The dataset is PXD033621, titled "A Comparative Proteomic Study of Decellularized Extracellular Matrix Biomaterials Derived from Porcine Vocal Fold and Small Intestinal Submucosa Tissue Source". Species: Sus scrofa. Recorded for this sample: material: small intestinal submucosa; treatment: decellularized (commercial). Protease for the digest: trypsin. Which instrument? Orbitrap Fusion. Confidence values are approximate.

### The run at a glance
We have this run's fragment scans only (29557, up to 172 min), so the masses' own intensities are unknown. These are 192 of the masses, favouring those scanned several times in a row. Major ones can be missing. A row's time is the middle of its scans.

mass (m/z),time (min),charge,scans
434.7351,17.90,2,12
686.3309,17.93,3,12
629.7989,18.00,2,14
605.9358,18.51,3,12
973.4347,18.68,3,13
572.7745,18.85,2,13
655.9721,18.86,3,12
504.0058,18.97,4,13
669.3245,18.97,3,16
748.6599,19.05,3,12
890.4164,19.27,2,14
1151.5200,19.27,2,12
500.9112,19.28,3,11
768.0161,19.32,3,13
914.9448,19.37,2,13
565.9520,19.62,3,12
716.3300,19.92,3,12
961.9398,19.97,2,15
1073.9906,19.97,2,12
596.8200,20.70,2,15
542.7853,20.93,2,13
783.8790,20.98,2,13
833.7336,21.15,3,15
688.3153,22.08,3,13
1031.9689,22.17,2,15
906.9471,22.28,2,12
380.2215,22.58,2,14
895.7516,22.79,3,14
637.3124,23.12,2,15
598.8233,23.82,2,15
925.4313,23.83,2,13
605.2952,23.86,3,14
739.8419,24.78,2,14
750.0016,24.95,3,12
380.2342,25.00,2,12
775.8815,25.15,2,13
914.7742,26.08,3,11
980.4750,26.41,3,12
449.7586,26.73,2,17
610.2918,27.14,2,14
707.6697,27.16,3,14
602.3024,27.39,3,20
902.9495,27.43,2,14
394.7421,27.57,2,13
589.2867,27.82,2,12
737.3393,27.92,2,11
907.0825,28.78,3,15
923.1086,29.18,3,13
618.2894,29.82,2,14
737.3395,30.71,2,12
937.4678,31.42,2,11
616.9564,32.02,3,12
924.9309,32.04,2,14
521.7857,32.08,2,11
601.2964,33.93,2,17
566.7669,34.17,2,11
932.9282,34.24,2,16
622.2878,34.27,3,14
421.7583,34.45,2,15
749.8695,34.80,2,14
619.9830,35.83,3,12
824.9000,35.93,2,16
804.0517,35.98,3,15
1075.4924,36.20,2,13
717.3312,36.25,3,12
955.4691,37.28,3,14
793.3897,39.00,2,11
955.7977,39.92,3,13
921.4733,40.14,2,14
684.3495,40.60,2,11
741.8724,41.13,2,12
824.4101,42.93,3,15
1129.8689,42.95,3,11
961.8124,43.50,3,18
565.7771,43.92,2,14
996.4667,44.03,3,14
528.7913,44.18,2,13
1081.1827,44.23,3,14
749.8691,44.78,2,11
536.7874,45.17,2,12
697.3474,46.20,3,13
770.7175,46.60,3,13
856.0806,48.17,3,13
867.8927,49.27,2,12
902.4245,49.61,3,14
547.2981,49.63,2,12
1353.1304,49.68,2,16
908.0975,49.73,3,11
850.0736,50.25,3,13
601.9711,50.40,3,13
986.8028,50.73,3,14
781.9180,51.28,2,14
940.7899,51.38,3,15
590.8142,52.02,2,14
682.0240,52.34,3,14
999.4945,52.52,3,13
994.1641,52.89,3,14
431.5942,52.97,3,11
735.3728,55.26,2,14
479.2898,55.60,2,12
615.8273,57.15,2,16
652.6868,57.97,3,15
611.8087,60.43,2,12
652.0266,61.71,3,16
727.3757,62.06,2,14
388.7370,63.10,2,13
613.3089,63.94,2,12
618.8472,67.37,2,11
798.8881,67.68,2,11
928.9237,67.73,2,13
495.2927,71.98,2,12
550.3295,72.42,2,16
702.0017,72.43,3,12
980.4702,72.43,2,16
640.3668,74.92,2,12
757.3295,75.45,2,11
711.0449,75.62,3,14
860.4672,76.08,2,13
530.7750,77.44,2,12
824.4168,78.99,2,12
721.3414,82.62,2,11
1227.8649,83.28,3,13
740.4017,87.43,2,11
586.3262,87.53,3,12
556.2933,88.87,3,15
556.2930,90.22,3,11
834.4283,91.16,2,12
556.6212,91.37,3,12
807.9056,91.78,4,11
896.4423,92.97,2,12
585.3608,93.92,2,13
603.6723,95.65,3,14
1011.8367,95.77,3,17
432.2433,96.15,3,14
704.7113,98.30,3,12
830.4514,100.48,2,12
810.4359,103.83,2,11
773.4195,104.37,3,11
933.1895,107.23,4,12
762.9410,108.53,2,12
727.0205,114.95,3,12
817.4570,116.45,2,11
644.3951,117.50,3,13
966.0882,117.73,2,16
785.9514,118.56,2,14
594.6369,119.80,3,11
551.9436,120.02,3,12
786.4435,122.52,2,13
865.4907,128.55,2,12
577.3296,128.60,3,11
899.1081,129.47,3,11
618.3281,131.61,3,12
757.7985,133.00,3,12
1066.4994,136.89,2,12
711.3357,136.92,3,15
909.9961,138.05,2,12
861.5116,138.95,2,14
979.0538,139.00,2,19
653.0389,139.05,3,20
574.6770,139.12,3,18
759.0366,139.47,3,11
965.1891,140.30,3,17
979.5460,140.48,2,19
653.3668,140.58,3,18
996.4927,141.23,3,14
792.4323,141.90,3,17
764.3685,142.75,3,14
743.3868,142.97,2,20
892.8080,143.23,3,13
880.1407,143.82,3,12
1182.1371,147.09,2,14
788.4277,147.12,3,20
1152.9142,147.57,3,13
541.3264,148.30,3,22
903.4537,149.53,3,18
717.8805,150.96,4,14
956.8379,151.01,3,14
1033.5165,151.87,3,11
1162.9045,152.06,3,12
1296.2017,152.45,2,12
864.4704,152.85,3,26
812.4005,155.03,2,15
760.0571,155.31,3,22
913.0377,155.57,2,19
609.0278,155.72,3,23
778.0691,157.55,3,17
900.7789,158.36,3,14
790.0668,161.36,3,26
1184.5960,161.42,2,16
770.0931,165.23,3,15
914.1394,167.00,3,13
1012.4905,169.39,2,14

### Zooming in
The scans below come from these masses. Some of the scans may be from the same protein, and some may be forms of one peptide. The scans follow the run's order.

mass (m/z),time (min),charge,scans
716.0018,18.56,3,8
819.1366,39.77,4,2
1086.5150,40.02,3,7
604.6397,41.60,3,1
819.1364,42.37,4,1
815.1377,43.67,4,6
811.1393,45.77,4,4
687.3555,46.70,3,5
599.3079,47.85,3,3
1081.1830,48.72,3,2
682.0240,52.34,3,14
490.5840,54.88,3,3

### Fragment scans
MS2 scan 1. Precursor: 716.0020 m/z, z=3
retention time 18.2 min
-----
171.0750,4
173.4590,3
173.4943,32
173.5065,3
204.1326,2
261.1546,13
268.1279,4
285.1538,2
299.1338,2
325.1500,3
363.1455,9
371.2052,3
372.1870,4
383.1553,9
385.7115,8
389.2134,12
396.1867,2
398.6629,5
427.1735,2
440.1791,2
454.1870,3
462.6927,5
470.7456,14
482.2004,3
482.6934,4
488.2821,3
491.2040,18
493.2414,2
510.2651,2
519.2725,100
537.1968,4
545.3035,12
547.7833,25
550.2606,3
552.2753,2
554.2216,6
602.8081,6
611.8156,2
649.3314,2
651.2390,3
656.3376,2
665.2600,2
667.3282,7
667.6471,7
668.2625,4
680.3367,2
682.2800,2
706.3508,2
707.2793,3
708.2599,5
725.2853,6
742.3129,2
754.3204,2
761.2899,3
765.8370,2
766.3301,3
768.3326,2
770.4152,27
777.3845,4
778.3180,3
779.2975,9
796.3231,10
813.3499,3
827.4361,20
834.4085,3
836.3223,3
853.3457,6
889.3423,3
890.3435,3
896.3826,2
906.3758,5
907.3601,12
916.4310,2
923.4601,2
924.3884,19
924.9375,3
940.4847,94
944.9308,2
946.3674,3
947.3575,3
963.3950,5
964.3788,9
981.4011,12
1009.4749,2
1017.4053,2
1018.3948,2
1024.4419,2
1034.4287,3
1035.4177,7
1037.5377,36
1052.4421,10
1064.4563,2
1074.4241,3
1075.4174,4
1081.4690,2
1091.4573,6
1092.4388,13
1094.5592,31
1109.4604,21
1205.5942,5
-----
Likeliest peptide: GAP(+15.99)GPDGNNGAQGPP(+15.99)GPQGVQGGK, 70%
Source protein: Collagen type I alpha 2 chain (COL1A2, A0A8W4FM91), if the peptide is right
Peak labels: int(P(+15.99)G) (171.0750), y2 (204.1326), y3 (261.1546), int(P(+15.99)GP) (268.1279), int(QGV) (285.1538), b4 (299.1338), int(GPP(+15.99)G) (325.1500), y4-H2O (371.2052), y4-NH3 (372.1870), int(P(+15.99)GPD) (383.1553), y8++ (385.7115), y4 (389.2134), b5 (396.1867), int(P(+15.99)GPDG) (440.1791), y10++ (470.7456), y5 (488.2821), int(PP(+15.99)GPQ) (493.2414), int(PQGVQ) (510.2651), y11++ (519.2725), y6 (545.3035), y12++ (547.7833), int(PP(+15.99)GPQG) (550.2606), int(P(+15.99)GPQGV) (552.2753), int(P(+15.99)GPDGN) (554.2216), y13++ (611.8156), y7-NH3 (656.3376), y15-NH3++ (667.3282), b8 (682.2800), a9 (768.3326), y8 (770.4152), b9-H2O (778.3180), b9-NH3 (779.2975), b9 (796.3231), y9 (827.4361), b10-NH3 (836.3223), b10 (853.3457), a11 (896.3826), b11-H2O (906.3758), b11-NH3 (907.3601), y10-NH3 (923.4601), b11 (924.3884), y10 (940.4847), y22++ (1009.4749), a12 (1024.4419), b12-H2O (1034.4287), b12-NH3 (1035.4177), y11 (1037.5377), b12 (1052.4421), a13 (1081.4690), b13-H2O (1091.4573), b13-NH3 (1092.4388), y12 (1094.5592), b13 (1109.4604), y13-NH3 (1205.5942)

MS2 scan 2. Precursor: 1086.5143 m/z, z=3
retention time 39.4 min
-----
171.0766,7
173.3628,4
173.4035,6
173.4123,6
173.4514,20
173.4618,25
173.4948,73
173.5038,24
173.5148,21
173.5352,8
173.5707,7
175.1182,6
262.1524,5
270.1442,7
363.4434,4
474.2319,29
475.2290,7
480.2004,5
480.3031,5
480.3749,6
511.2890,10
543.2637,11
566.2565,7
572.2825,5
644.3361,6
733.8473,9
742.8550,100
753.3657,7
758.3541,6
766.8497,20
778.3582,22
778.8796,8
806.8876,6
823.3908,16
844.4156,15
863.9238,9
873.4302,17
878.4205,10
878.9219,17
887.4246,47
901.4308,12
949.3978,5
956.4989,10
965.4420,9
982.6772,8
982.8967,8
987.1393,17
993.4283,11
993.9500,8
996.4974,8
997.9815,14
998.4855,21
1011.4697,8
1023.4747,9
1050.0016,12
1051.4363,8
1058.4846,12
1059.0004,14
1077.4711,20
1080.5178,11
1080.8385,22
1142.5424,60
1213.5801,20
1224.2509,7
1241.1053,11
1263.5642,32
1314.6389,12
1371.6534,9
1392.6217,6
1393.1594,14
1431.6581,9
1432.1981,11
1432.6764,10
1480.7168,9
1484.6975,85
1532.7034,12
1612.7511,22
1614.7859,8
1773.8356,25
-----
Likeliest peptide: GPSGPP(+15.99)GPDGNKGEP(+15.99)GVLGAP(+15.99)GTAGPSGP(+15.99)SGLP(+15.99)GER, 50%; else GP(+15.99)SGPPGPDGNKGEP(+15.99)GVLGAP(+15.99)GTAGPSGP(+15.99)SGLP(+15.99)GER, 10%
Source protein: Collagen type I alpha 2 chain (COL1A2, A0A8W4FM91), if the peptide is right
Peak labels (top candidate): int(P(+15.99)G) (171.0766), y1 (175.1182), int(P(+15.99)GV) (270.1442), y4 (474.2319), int(P(+15.99)GVLGA) (511.2890), y11++ (543.2637), b7 (566.2565), y6 (644.3361), y16-H2O++ (733.8473), y16++ (742.8550), b17-NH3++ (758.3541), b17++ (766.8497), y17++ (778.3582), y18++ (806.8876), b18++ (823.3908), y8 (844.4156), b20-H2O++ (878.4205), b20-NH3++ (878.9219), b20++ (887.4246), y9 (901.4308), b11 (949.3978), y22++ (997.9815), y22++ isotope (998.4855), b24-NH3++ (1050.0016), b24++ (1058.4846), precursor-H2O+++ (1080.5178), precursor-NH3+++ (1080.8385), y12 (1142.5424), y13 (1213.5801), b14 (1263.5642), y14 (1314.6389), y15 (1371.6534), y31++ (1431.6581), y16 (1484.6975), b17 (1532.7034), y18 (1612.7511), b20 (1773.8356)

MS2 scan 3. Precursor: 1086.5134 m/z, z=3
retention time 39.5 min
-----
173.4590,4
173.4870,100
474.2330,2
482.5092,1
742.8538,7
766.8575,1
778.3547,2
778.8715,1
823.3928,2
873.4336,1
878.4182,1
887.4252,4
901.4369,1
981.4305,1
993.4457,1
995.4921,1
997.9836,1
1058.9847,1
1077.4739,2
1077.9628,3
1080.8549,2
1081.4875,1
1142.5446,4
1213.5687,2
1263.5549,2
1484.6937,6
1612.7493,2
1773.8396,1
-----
Likeliest peptide: GPSGPP(+15.99)GPDGNKGEP(+15.99)GVLGAP(+15.99)GTAGPSGP(+15.99)SGLP(+15.99)GER, 30%
Source protein: Collagen type I alpha 2 chain (COL1A2, A0A8W4FM91), if the peptide is right
Peak labels: y4 (474.2330), y16++ (742.8538), b17++ (766.8575), b18++ (823.3928), b20-H2O++ (878.4182), b20++ (887.4252), y9 (901.4369), y22++ (997.9836), precursor-NH3+++ (1080.8549), y12 (1142.5446), y13 (1213.5687), b14 (1263.5549), y16 (1484.6937), y18 (1612.7493), b20 (1773.8396)

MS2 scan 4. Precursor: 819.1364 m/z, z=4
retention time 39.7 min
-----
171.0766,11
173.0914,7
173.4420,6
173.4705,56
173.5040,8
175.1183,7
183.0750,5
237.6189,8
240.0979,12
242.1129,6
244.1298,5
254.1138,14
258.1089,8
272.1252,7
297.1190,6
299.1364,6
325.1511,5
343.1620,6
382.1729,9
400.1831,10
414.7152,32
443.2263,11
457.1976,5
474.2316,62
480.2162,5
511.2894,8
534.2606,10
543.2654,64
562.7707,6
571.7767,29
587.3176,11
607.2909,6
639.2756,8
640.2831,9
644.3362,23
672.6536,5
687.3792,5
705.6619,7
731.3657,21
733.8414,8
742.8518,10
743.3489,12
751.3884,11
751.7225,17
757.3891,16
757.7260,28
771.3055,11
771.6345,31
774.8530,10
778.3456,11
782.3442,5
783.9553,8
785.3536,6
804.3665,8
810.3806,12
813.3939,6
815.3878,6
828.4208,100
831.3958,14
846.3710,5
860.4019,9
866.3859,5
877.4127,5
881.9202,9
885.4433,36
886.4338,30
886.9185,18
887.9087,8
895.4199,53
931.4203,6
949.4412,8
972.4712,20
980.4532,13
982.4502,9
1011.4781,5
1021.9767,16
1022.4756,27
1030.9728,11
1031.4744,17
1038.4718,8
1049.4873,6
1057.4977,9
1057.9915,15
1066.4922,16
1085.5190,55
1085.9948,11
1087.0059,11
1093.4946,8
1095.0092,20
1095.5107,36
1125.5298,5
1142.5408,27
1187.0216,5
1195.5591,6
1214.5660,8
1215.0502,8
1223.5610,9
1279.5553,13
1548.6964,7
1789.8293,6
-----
Likeliest peptide: GP(+15.99)SGPP(+15.99)GPDGNKGEP(+15.99)GVLGAP(+15.99)GTAGP(+15.99)SGPSGLP(+15.99)GER, 65%
Source protein: Collagen type I alpha 2 chain (COL1A2, A0A8W4FM91), if the peptide is right
Peak labels: b2 (171.0766), int(TA) (173.0914), y1 (175.1183), y4++ (237.6189), b3-H2O (240.0979), int(SGP) (242.1129), int(P(+15.99)GT-H2O) (254.1138), b3 (258.1089), int(P(+15.99)GT) (272.1252), b4-H2O (297.1190), int(GAP(+15.99)G) (299.1364), int(GPP(+15.99)G) (325.1511), int(AP(+15.99)GT) (343.1620), int(P(+15.99)GTAG) (400.1831), y8++ (414.7152), y9++ (443.2263), y4-NH3 (457.1976), y4 (474.2316), int(P(+15.99)GVLGA) (511.2894), y11-H2O++ (534.2606), y11++ (543.2654), y12-H2O++ (562.7707), y12++ (571.7767), y5 (587.3176), y13++ (607.2909), b14++ (640.2831), y6 (644.3362), y7 (731.3657), y16-H2O++ (733.8414), y16++ (742.8518), y16++ isotope (743.3489), b17++ (774.8530), y8 (828.4208), b18++ (831.3958), y9 (885.4433), b20-NH3++ (886.9185), b20++ (895.4199), y10 (972.4712), b22++ (980.4532), b23-H2O++ (1021.9767), b23-NH3++ (1022.4756), b23++ (1030.9728), b23++ isotope (1031.4744), b24-H2O++ (1057.4977), b24-NH3++ (1057.9915), b24++ (1066.4922), y11 (1085.5190), b25-H2O++ (1085.9948), b12 (1093.4946), b25++ (1095.0092), b25++ isotope (1095.5107), y12-NH3 (1125.5298), y12 (1142.5408), y13-H2O (1195.5591), b28-H2O++ (1214.5660), b28-NH3++ (1215.0502), b28++ (1223.5610), b14 (1279.5553), b17 (1548.6964), b20 (1789.8293)

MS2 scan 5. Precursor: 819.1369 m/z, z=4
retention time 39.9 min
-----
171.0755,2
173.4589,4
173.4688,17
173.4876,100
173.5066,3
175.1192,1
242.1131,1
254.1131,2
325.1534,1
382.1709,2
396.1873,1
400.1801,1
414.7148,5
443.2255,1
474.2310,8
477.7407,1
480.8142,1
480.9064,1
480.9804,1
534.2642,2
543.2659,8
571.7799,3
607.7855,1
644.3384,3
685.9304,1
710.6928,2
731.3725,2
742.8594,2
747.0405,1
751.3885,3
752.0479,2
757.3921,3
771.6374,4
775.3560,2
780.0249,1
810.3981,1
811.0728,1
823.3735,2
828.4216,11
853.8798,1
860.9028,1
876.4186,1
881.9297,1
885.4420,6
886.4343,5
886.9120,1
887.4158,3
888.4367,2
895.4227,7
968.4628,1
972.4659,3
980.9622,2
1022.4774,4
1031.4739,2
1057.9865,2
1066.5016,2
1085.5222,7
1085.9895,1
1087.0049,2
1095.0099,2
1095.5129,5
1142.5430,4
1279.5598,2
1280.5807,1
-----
Likeliest peptide: GPSGPP(+15.99)GP(+15.99)DGNKGEP(+15.99)GVLGAP(+15.99)GTAGP(+15.99)SGPSGLP(+15.99)GER, 25%; else GPSGP(+15.99)P(+15.99)GPDGNKGEP(+15.99)GVLGAP(+15.99)GTAGP(+15.99)SGPSGLP(+15.99)GER, 5%
Source protein: Collagen type I alpha 2 chain (COL1A2, A0A8W4FM91), if the peptide is right
Peak labels (top candidate): y1 (175.1192), b3 (242.1131), int(GPP(+15.99)G) (325.1534), b5 (396.1873), int(P(+15.99)GTAG) (400.1801), y8++ (414.7148), y9++ (443.2255), y4 (474.2310), y10-H2O++ (477.7407), y11-H2O++ (534.2642), y11++ (543.2659), y12++ (571.7799), y6 (644.3384), y7 (731.3725), y16++ (742.8594), y8 (828.4216), y9 (885.4420), b20-NH3++ (886.9120), b20-NH3++ isotope (887.4158), b20++ (895.4227), y10 (972.4659), b23-NH3++ (1022.4774), b24-NH3++ (1057.9865), b24++ (1066.5016), y11 (1085.5222), b25++ (1095.0099), b25++ isotope (1095.5129), y12 (1142.5430), b14 (1279.5598)

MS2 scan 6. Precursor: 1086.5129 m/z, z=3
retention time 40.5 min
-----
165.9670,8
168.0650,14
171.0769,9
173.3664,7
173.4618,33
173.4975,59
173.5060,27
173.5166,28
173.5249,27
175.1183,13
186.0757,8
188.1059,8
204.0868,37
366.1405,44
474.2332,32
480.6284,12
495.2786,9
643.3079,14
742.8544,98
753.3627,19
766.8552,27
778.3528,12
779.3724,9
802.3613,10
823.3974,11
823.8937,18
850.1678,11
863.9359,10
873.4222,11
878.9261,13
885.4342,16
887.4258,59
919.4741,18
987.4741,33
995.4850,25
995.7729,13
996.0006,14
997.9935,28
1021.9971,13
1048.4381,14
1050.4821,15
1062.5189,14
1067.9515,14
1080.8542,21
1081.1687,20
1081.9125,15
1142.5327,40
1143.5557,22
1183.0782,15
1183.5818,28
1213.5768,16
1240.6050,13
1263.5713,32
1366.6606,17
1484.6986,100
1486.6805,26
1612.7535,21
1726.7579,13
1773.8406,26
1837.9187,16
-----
Likeliest peptide: GPSGPP(+15.99)GPDGNKGEP(+15.99)GVLGAP(+15.99)GTAGP(+15.99)SGPSGLP(+15.99)GER, 20%; else GP(+15.99)SGPPGPDGNKGEP(+15.99)GVLGAP(+15.99)GTAGP(+15.99)SGPSGLP(+15.99)GER, 10%
Source protein: Collagen type I alpha 2 chain (COL1A2, A0A8W4FM91), if the peptide is right
Peak labels (top candidate): int(P(+15.99)G) (171.0769), y1 (175.1183), y4 (474.2332), y16++ (742.8544), b17++ (766.8552), b18++ (823.3974), b18++ isotope (823.8937), b20-NH3++ (878.9261), y9 (885.4342), b20++ (887.4258), y22++ (997.9935), y23++ (1062.5189), precursor-NH3+++ (1080.8542), y12 (1142.5327), b26++ (1143.5557), y13 (1213.5768), y27++ (1240.6050), b14 (1263.5713), y30-NH3++ (1366.6606), y16 (1484.6986), y18 (1612.7535), b20 (1773.8406)

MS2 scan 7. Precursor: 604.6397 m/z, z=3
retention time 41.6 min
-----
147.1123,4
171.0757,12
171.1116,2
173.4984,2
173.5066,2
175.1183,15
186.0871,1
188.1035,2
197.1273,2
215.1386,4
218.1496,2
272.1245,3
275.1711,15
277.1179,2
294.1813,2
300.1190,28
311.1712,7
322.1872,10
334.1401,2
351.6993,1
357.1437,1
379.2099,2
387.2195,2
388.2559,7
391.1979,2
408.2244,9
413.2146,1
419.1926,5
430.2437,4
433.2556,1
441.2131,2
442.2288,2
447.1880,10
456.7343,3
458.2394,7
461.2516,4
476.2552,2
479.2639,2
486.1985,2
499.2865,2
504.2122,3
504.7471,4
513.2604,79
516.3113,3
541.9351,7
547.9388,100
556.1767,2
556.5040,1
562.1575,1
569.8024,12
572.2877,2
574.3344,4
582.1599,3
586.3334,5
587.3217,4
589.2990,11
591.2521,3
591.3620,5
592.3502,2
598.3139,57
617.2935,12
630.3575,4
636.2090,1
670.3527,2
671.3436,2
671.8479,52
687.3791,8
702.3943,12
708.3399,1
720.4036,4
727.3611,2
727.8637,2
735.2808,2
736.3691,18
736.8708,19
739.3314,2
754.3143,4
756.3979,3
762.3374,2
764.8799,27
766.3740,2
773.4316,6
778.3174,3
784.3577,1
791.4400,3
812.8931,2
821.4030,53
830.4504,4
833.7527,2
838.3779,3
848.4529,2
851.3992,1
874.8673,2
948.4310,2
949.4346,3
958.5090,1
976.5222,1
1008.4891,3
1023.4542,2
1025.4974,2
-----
Likeliest peptide: GIP(+15.99)GEFGLP(+15.99)GP(+15.99)AGPRGER, 35%; else GIP(+15.99)GEFGLP(+15.99)GPAGP(+15.99)RGER, 35%
Source protein: Collagen type I alpha 2 chain (COL1A2, A0A8W4FM91), if the peptide is right
Peak labels (top candidate): int(P(+15.99)G) (171.0757), b2 (171.1116), y1 (175.1183), int(EF) (277.1179), int(P(+15.99)GE) (300.1190), int(GEF) (334.1401), int(P(+15.99)GEF) (447.1880), y9++ (456.7343), int(P(+15.99)GEFG) (504.2122), y10-NH3++ (504.7471), y10++ (513.2604), y16+++ (547.9388), y11++ (569.8024), a6 (589.2990), y12++ (598.3139), b6 (617.2935), y13++ (671.8479), y14-H2O++ (727.3611), y14-H2O++ isotope (727.8637), y14++ (736.3691), y14++ isotope (736.8708), y15++ (764.8799), y16-NH3++ (812.8931), y16++ (821.4030), y10-NH3 (1008.4891)

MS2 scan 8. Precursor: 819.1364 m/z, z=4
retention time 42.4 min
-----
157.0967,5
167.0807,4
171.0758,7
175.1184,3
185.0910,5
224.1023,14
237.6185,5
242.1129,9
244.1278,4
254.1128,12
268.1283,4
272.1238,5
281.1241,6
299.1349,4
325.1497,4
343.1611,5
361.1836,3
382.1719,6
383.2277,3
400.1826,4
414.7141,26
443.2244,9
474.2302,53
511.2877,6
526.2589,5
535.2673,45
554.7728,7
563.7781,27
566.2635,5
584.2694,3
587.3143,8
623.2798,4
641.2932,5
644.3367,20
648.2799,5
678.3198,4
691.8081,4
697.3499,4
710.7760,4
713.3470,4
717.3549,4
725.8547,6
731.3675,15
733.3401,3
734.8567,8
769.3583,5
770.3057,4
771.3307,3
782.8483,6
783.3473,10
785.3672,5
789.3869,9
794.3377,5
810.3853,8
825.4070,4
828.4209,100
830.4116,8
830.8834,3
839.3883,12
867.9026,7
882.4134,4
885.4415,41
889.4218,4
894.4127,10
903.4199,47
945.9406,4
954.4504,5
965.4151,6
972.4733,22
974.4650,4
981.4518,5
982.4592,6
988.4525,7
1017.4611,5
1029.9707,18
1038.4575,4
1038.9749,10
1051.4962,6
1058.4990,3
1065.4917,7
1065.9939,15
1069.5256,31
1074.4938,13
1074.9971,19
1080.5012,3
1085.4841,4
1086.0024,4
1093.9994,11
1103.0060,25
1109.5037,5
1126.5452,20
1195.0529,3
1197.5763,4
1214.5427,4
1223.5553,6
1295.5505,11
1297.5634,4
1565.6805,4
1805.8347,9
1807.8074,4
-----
Likeliest peptide: GPSGP(+15.99)P(+15.99)GP(+15.99)DGNKGEP(+15.99)GVLGAP(+15.99)GTAGPSGPSGLP(+15.99)GER, 70%
Source protein: Collagen type I alpha 2 chain (COL1A2, A0A8W4FM91), if the peptide is right
Peak labels: int(GV) (157.0967), int(PS-H2O) (167.0807), int(GP(+15.99)) (171.0758), y1 (175.1184), int(PS) (185.0910), b3-H2O (224.1023), y4++ (237.6185), b3 (242.1129), int(P(+15.99)GT-H2O) (254.1128), int(P(+15.99)GT) (272.1238), b4-H2O (281.1241), b4 (299.1349), int(AP(+15.99)GT) (343.1611), y3 (361.1836), int(P(+15.99)GVL) (383.2277), int(P(+15.99)GTAG) (400.1826), y8++ (414.7141), y9++ (443.2244), y4 (474.2302), int(P(+15.99)GVLGA) (511.2877), y11-H2O++ (526.2589), y11++ (535.2673), y12-H2O++ (554.7728), y12++ (563.7781), y5 (587.3143), y6 (644.3367), b14++ (648.2799), y16-H2O++ (725.8547), y7 (731.3675), y16++ (734.8567), b17++ (782.8483), b17++ isotope (783.3473), y8 (828.4209), b18-NH3++ (830.8834), b18++ (839.3883), b19++ (867.9026), y9 (885.4415), b20-H2O++ (894.4127), b20++ (903.4199), y10 (972.4733), b22++ (988.4525), b23-H2O++ (1029.9707), b23++ (1038.9749), b24-H2O++ (1065.4917), b24-H2O++ isotope (1065.9939), y11 (1069.5256), b24++ (1074.4938), b24++ isotope (1074.9971), b25-H2O++ (1093.9994), b25++ (1103.0060), y12 (1126.5452), b27++ (1195.0529), y13 (1197.5763), b28-H2O++ (1214.5427), b28++ (1223.5553), b14 (1295.5505), b20 (1805.8347)

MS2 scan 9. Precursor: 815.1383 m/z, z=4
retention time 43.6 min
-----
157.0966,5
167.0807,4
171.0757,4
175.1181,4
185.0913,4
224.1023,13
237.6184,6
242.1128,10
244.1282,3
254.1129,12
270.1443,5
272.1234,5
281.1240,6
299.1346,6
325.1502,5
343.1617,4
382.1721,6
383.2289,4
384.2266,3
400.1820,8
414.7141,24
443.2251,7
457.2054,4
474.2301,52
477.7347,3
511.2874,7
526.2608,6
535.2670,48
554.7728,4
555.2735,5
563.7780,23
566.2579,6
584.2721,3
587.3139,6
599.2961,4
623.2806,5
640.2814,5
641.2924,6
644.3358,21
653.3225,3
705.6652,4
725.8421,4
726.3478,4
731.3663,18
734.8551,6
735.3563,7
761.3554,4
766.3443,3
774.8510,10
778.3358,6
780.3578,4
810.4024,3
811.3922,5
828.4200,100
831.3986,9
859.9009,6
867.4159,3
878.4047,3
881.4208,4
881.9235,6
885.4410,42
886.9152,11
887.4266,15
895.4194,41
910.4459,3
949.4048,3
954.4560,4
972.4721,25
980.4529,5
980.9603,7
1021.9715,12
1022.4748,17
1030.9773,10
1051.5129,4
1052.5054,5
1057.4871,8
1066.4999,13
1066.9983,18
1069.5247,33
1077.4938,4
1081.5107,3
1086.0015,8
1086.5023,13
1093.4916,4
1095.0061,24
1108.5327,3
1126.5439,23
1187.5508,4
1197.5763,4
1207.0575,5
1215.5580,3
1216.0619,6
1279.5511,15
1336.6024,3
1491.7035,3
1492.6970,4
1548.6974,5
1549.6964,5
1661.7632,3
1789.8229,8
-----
Likeliest peptide: GPSGPP(+15.99)GP(+15.99)DGNKGEP(+15.99)GVLGAP(+15.99)GTAGPSGPSGLP(+15.99)GER, 60%; else GPSGP(+15.99)P(+15.99)GPDGNKGEP(+15.99)GVLGAP(+15.99)GTAGPSGPSGLP(+15.99)GER, 5%
Source protein: Collagen type I alpha 2 chain (COL1A2, A0A8W4FM91), if the peptide is right
Peak labels (top candidate): int(GV) (157.0966), int(PS-H2O) (167.0807), int(P(+15.99)G) (171.0757), y1 (175.1181), int(PS) (185.0913), b3-H2O (224.1023), y4++ (237.6184), b3 (242.1128), int(P(+15.99)GT-H2O) (254.1129), int(P(+15.99)GV) (270.1443), int(P(+15.99)GT) (272.1234), b4-H2O (281.1240), b4 (299.1346), int(GPP(+15.99)G) (325.1502), int(AP(+15.99)GT) (343.1617), int(P(+15.99)GVL) (383.2289), int(P(+15.99)GTAG) (400.1820), y8++ (414.7141), y9++ (443.2251), y4-NH3 (457.2054), y4 (474.2301), y10-H2O++ (477.7347), int(P(+15.99)GVLGA) (511.2874), y11-H2O++ (526.2608), y11++ (535.2670), y12-H2O++ (554.7728), y12-H2O++ isotope (555.2735), y12++ (563.7780), b7 (566.2579), y5 (587.3139), y13++ (599.2961), b14++ (640.2814), y6 (644.3358), y16-H2O++ (725.8421), y16-NH3++ (726.3478), y7 (731.3663), y16++ (734.8551), y16++ isotope (735.3563), b17++ (774.8510), y8-H2O (810.4024), y8-NH3 (811.3922), y8 (828.4200), b18++ (831.3986), b19++ (859.9009), y9 (885.4410), b20-NH3++ (886.9152), b20++ (895.4194), y10-H2O (954.4560), y10 (972.4721), b22++ (980.4529), b22++ isotope (980.9603), b23-H2O++ (1021.9715), b23-NH3++ (1022.4748), b23++ (1030.9773), y11-H2O (1051.5129), y11-NH3 (1052.5054), b24-H2O++ (1057.4871), b24++ (1066.4999), b24++ isotope (1066.9983), y11 (1069.5247), b25-H2O++ (1086.0015), b25-NH3++ (1086.5023), b12 (1093.4916), b25++ (1095.0061), y12-H2O (1108.5327), y12 (1126.5439), y13 (1197.5763), b28-NH3++ (1207.0575), b28++ (1215.5580), b28++ isotope (1216.0619), b14 (1279.5511), b17 (1548.6974), b17 isotope (1549.6964), b18 (1661.7632), b20 (1789.8229)

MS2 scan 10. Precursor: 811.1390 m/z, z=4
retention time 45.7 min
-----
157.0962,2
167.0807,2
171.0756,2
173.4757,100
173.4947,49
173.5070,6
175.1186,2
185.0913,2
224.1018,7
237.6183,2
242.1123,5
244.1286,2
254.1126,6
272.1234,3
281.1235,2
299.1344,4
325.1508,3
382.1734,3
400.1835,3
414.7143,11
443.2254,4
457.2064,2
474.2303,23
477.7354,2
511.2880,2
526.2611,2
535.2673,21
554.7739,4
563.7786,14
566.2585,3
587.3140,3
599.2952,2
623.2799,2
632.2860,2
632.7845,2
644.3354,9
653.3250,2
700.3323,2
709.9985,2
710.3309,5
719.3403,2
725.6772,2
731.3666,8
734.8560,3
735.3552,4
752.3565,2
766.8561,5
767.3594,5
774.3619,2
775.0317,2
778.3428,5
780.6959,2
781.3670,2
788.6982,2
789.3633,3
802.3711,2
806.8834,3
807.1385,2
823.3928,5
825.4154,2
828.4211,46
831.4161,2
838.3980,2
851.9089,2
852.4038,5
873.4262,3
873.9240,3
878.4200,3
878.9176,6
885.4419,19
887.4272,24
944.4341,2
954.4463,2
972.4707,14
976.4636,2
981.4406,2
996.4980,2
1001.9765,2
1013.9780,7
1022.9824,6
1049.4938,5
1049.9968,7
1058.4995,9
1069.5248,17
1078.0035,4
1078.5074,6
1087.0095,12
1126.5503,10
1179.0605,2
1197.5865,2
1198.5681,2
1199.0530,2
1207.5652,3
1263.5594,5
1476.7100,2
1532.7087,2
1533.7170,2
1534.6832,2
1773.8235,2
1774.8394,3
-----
Likeliest peptide: GPSGPP(+15.99)GPDGNKGEP(+15.99)GVLGAP(+15.99)GTAGPSGPSGLP(+15.99)GER, 70%
Source protein: Collagen type I alpha 2 chain (COL1A2, A0A8W4FM91), if the peptide is right
Peak labels: int(GV) (157.0962), int(PS-H2O) (167.0807), int(P(+15.99)G) (171.0756), y1 (175.1186), int(PS) (185.0913), b3-H2O (224.1018), y4++ (237.6183), b3 (242.1123), int(P(+15.99)GT-H2O) (254.1126), int(P(+15.99)GT) (272.1234), b4-H2O (281.1235), b4 (299.1344), int(GPP(+15.99)G) (325.1508), int(P(+15.99)GTAG) (400.1835), y8++ (414.7143), y9++ (443.2254), y4-NH3 (457.2064), y4 (474.2303), y10-H2O++ (477.7354), int(P(+15.99)GVLGA) (511.2880), y11-H2O++ (526.2611), y11++ (535.2673), y12-H2O++ (554.7739), y12++ (563.7786), b7 (566.2585), y5 (587.3140), y13++ (599.2952), b14-H2O++ (623.2799), b14++ (632.2860), b14++ isotope (632.7845), y6 (644.3354), y7 (731.3666), y16++ (734.8560), y16++ isotope (735.3552), b17++ (766.8561), b17++ isotope (767.3594), b9 (778.3428), precursor-NH3++++ (806.8834), precursor-NH3++++ isotope (807.1385), b18++ (823.3928), y8 (828.4211), b19++ (851.9089), b20-H2O++ (878.4200), b20-NH3++ (878.9176), y9 (885.4419), b20++ (887.4272), y10 (972.4707), b23-H2O++ (1013.9780), b23++ (1022.9824), b24-H2O++ (1049.4938), b24-NH3++ (1049.9968), b24++ (1058.4995), y11 (1069.5248), b25-H2O++ (1078.0035), b25-NH3++ (1078.5074), b25++ (1087.0095), y12 (1126.5503), b27++ (1179.0605), y13 (1197.5865), b28-H2O++ (1198.5681), b28-NH3++ (1199.0530), b28++ (1207.5652), b14 (1263.5594), b17 (1532.7087), b17 isotope (1533.7170), b20 (1773.8235), b20 isotope (1774.8394)

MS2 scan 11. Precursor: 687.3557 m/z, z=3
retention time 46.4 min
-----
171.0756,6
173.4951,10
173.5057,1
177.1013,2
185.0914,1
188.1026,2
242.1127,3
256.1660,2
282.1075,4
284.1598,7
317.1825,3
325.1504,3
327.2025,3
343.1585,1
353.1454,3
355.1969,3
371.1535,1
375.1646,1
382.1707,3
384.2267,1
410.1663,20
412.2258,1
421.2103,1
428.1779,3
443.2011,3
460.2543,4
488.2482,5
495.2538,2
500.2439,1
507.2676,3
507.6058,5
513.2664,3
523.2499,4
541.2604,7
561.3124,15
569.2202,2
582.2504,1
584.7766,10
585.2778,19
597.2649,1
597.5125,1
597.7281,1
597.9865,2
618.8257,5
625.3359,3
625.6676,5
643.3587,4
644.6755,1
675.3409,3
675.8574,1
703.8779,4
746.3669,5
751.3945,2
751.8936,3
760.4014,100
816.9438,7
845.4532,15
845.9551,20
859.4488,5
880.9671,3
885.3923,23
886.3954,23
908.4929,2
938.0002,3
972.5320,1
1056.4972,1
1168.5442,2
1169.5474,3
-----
Likeliest peptide: EGP(+15.99)AGLP(+15.99)GIDGRP(+15.99)GPIGPAGAR, 35%
Source protein: Collagen type I alpha 2 chain (COL1A2, A0A8W4FM91), if the peptide is right
Peak labels: int(GP(+15.99)) (171.0756), int(P(+15.99)A) (185.0914), int(GP(+15.99)A) (242.1127), b3-H2O (282.1075), int(GLP(+15.99)) (284.1598), a4 (343.1585), b4-H2O (353.1454), int(P(+15.99)AGL) (355.1969), b4 (371.1535), b5-H2O (410.1663), b5 (428.1779), a6 (513.2664), b6-H2O (523.2499), b6 (541.2604), y12++ (561.3124), y13++ (618.8257), y20+++ (625.3359), y20+++ isotope (625.6676), y15++ (703.8779), y16-H2O++ (751.3945), y16-NH3++ (751.8936), y16++ (760.4014), y17++ (816.9438), y18++ (845.4532), y18++ isotope (845.9551), y19++ (880.9671), y10 (908.4929)

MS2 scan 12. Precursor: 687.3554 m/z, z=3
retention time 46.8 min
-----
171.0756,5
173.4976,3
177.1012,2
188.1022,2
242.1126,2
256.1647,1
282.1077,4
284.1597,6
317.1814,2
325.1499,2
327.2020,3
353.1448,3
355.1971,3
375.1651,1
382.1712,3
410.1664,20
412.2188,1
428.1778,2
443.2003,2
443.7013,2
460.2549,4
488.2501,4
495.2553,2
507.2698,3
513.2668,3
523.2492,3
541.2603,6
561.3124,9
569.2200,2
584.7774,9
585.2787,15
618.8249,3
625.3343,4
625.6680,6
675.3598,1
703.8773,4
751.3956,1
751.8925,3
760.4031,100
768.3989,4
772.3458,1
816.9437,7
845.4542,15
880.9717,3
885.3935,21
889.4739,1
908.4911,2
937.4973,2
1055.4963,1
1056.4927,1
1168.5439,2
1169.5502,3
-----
Likeliest peptide: EGP(+15.99)AGLP(+15.99)GIDGRP(+15.99)GPIGPAGAR, 35%
Source protein: Collagen type I alpha 2 chain (COL1A2, A0A8W4FM91), if the peptide is right
Peak labels: int(GP(+15.99)) (171.0756), int(GP(+15.99)A) (242.1126), b3-H2O (282.1077), int(GLP(+15.99)) (284.1597), b4-H2O (353.1448), int(P(+15.99)AGL) (355.1971), b5-H2O (410.1664), b5 (428.1778), a6 (513.2668), b6-H2O (523.2492), b6 (541.2603), y12++ (561.3124), y13++ (618.8249), y20+++ (625.3343), y20+++ isotope (625.6680), y15++ (703.8773), y16-H2O++ (751.3956), y16-NH3++ (751.8925), y16++ (760.4031), y17++ (816.9437), y18++ (845.4542), y19++ (880.9717), y10 (908.4911), y20++ (937.4973)

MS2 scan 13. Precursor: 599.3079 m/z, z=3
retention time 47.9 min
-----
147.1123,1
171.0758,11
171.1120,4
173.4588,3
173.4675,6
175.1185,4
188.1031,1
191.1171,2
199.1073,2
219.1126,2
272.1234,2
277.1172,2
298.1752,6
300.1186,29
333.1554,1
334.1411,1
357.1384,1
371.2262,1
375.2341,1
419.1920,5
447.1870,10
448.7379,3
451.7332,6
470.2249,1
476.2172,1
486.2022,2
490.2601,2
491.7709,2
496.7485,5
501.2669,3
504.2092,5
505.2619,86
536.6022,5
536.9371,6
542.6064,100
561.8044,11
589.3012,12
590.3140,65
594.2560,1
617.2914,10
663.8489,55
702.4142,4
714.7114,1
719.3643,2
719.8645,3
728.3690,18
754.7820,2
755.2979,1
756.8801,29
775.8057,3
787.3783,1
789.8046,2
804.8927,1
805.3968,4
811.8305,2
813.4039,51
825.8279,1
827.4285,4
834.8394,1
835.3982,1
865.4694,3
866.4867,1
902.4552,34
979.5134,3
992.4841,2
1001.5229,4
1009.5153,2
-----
Likeliest peptide: GIP(+15.99)GEFGLP(+15.99)GPAGPRGER, 75%
Source protein: Collagen type I alpha 2 chain (COL1A2, A0A8W4FM91), if the peptide is right
Peak labels: int(P(+15.99)G) (171.0758), b2 (171.1120), y1 (175.1185), int(EF) (277.1172), int(P(+15.99)GE) (300.1186), int(GEF) (334.1411), int(P(+15.99)GEF) (447.1870), y9++ (448.7379), b5 (470.2249), y10-NH3++ (496.7485), int(P(+15.99)GEFG) (504.2092), y10++ (505.2619), y16+++ (542.6064), y11++ (561.8044), a6 (589.3012), y12++ (590.3140), b6 (617.2914), y13++ (663.8489), y14-H2O++ (719.3643), y14-H2O++ isotope (719.8645), y14++ (728.3690), y15++ (756.8801), y16-NH3++ (804.8927), y16++ (813.4039), y10-NH3 (992.4841), y10 (1009.5153)

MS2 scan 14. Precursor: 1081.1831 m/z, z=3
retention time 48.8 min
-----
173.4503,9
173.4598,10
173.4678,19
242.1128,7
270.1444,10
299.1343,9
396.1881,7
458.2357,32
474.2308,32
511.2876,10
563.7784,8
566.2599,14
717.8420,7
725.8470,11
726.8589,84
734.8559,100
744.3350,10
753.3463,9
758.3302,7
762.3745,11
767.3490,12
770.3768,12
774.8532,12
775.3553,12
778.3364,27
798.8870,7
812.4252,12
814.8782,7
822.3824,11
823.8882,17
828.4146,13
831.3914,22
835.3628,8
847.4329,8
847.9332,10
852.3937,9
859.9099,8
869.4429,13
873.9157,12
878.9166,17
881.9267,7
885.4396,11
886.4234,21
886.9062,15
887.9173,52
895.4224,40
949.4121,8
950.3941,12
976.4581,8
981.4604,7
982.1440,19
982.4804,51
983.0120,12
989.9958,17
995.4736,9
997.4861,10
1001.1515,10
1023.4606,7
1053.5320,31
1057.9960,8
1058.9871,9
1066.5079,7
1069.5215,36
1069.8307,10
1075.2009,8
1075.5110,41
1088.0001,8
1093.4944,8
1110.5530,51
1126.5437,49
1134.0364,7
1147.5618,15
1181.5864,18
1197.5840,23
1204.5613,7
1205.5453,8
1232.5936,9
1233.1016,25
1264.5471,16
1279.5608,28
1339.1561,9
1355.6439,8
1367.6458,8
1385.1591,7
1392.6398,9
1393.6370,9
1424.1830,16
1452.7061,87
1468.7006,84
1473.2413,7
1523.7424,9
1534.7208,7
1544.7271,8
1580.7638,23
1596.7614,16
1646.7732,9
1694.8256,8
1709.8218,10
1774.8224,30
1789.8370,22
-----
Likeliest peptide: no peptide assigned

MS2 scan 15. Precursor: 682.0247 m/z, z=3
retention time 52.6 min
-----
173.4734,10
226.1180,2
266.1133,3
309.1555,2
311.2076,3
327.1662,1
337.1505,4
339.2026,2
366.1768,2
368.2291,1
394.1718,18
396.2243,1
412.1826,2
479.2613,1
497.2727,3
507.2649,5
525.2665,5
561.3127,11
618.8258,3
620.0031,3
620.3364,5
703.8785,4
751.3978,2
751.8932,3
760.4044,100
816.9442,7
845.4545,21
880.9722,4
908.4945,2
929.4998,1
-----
Likeliest peptide: EGPAGLP(+15.99)GIDGRP(+15.99)GPIGPAGAR, 35%
Source protein: Collagen type I alpha 2 chain (COL1A2, A0A8W4FM91), if the peptide is right
Peak labels: int(GPA) (226.1180), b3-H2O (266.1133), b4-H2O (337.1505), int(PAGL) (339.2026), b5-H2O (394.1718), b5 (412.1826), a6 (497.2727), b6 (525.2665), y12++ (561.3127), y13++ (618.8258), y20+++ (620.0031), y20+++ isotope (620.3364), y15++ (703.8785), y16-H2O++ (751.3978), y16-NH3++ (751.8932), y16++ (760.4044), y17++ (816.9442), y18++ (845.4545), y19++ (880.9722), y10 (908.4945), y20++ (929.4998)

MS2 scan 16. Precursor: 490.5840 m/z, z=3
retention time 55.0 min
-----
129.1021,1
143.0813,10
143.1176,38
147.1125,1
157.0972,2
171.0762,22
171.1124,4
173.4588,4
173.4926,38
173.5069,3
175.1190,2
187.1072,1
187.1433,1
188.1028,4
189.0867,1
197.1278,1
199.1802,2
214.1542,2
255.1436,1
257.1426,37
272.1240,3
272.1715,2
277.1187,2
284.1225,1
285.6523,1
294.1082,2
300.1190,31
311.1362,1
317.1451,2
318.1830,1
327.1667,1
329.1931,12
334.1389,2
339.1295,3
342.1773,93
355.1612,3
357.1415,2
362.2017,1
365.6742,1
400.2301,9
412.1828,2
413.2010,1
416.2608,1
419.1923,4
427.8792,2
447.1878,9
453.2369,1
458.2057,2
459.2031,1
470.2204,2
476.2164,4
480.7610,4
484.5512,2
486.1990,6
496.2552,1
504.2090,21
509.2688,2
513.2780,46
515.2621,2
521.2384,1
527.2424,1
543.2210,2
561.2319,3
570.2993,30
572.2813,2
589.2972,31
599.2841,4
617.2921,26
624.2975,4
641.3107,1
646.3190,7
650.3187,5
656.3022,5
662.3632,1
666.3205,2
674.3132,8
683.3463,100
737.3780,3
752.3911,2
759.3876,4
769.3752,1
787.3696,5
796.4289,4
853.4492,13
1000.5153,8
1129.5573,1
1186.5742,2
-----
Likeliest peptide: GIP(+15.99)GEFGLP(+15.99)GP(+15.99)AGPR, 90%
Source protein: Collagen type I alpha 2 chain (COL1A2, A0A8W4FM91)
Peak labels: int(P(+15.99)G-CO) (143.0813), a2 (143.1176), int(P(+15.99)G) (171.0762), b2 (171.1124), y1 (175.1190), y2-NH3 (255.1436), y5++ (257.1426), y2 (272.1715), int(EF) (277.1187), int(P(+15.99)GP(+15.99)) (284.1225), y6++ (285.6523), int(P(+15.99)GE) (300.1190), int(FGL) (318.1830), y3 (329.1931), int(GEF) (334.1389), y7++ (342.1773), int(P(+15.99)GP(+15.99)A) (355.1612), y4 (400.2301), int(P(+15.99)GP(+15.99)AG) (412.1828), int(IP(+15.99)GE) (413.2010), int(P(+15.99)GEF) (447.1878), b5 (470.2204), y5-NH3 (496.2552), int(P(+15.99)GEFG) (504.2090), y5 (513.2780), y6 (570.2993), a6 (589.2972), b6-H2O (599.2841), b6 (617.2921), y13-H2O++ (641.3107), a7 (646.3190), y13++ (650.3187), b7-H2O (656.3022), y7-NH3 (666.3205), b7 (674.3132), y7 (683.3463), y8 (796.4289), y9 (853.4492), y10 (1000.5153), y11 (1129.5573), y12 (1186.5742)

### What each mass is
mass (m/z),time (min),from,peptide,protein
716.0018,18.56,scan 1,GAP(+15.99)GPDGNNGAQGPP(+15.99)GPQGVQGGK (uncertain),"COL1A2, if the peptide is right"
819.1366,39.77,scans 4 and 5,GP(+15.99)SGPP(+15.99)GPDGNKGEP(+15.99)GVLGAP(+15.99)GTAGP(+15.99)SGPSGLP(+15.99)GER (uncertain),"COL1A2, if the peptide is right"
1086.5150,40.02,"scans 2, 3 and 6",GPSGPP(+15.99)GPDGNKGEP(+15.99)GVLGAP(+15.99)GTAGPSGP(+15.99)SGLP(+15.99)GER (uncertain),"COL1A2, if the peptide is right"
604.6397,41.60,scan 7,GIP(+15.99)GEFGLP(+15.99)GP(+15.99)AGPRGER (only a guess),"COL1A2, if the peptide is right"
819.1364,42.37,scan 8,GPSGP(+15.99)P(+15.99)GP(+15.99)DGNKGEP(+15.99)GVLGAP(+15.99)GTAGPSGPSGLP(+15.99)GER (uncertain),"COL1A2, if the peptide is right"
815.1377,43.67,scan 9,GPSGPP(+15.99)GP(+15.99)DGNKGEP(+15.99)GVLGAP(+15.99)GTAGPSGPSGLP(+15.99)GER (uncertain),"COL1A2, if the peptide is right"
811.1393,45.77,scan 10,GPSGPP(+15.99)GPDGNKGEP(+15.99)GVLGAP(+15.99)GTAGPSGPSGLP(+15.99)GER (uncertain),"COL1A2, if the peptide is right"
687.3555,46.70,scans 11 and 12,EGP(+15.99)AGLP(+15.99)GIDGRP(+15.99)GPIGPAGAR (only a guess),"COL1A2, if the peptide is right"
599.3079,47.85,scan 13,GIP(+15.99)GEFGLP(+15.99)GPAGPRGER (uncertain),"COL1A2, if the peptide is right"
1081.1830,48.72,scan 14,no label,-
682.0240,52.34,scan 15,EGPAGLP(+15.99)GIDGRP(+15.99)GPIGPAGAR (only a guess),"COL1A2, if the peptide is right"
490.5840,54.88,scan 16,GIP(+15.99)GEFGLP(+15.99)GP(+15.99)AGPR,COL1A2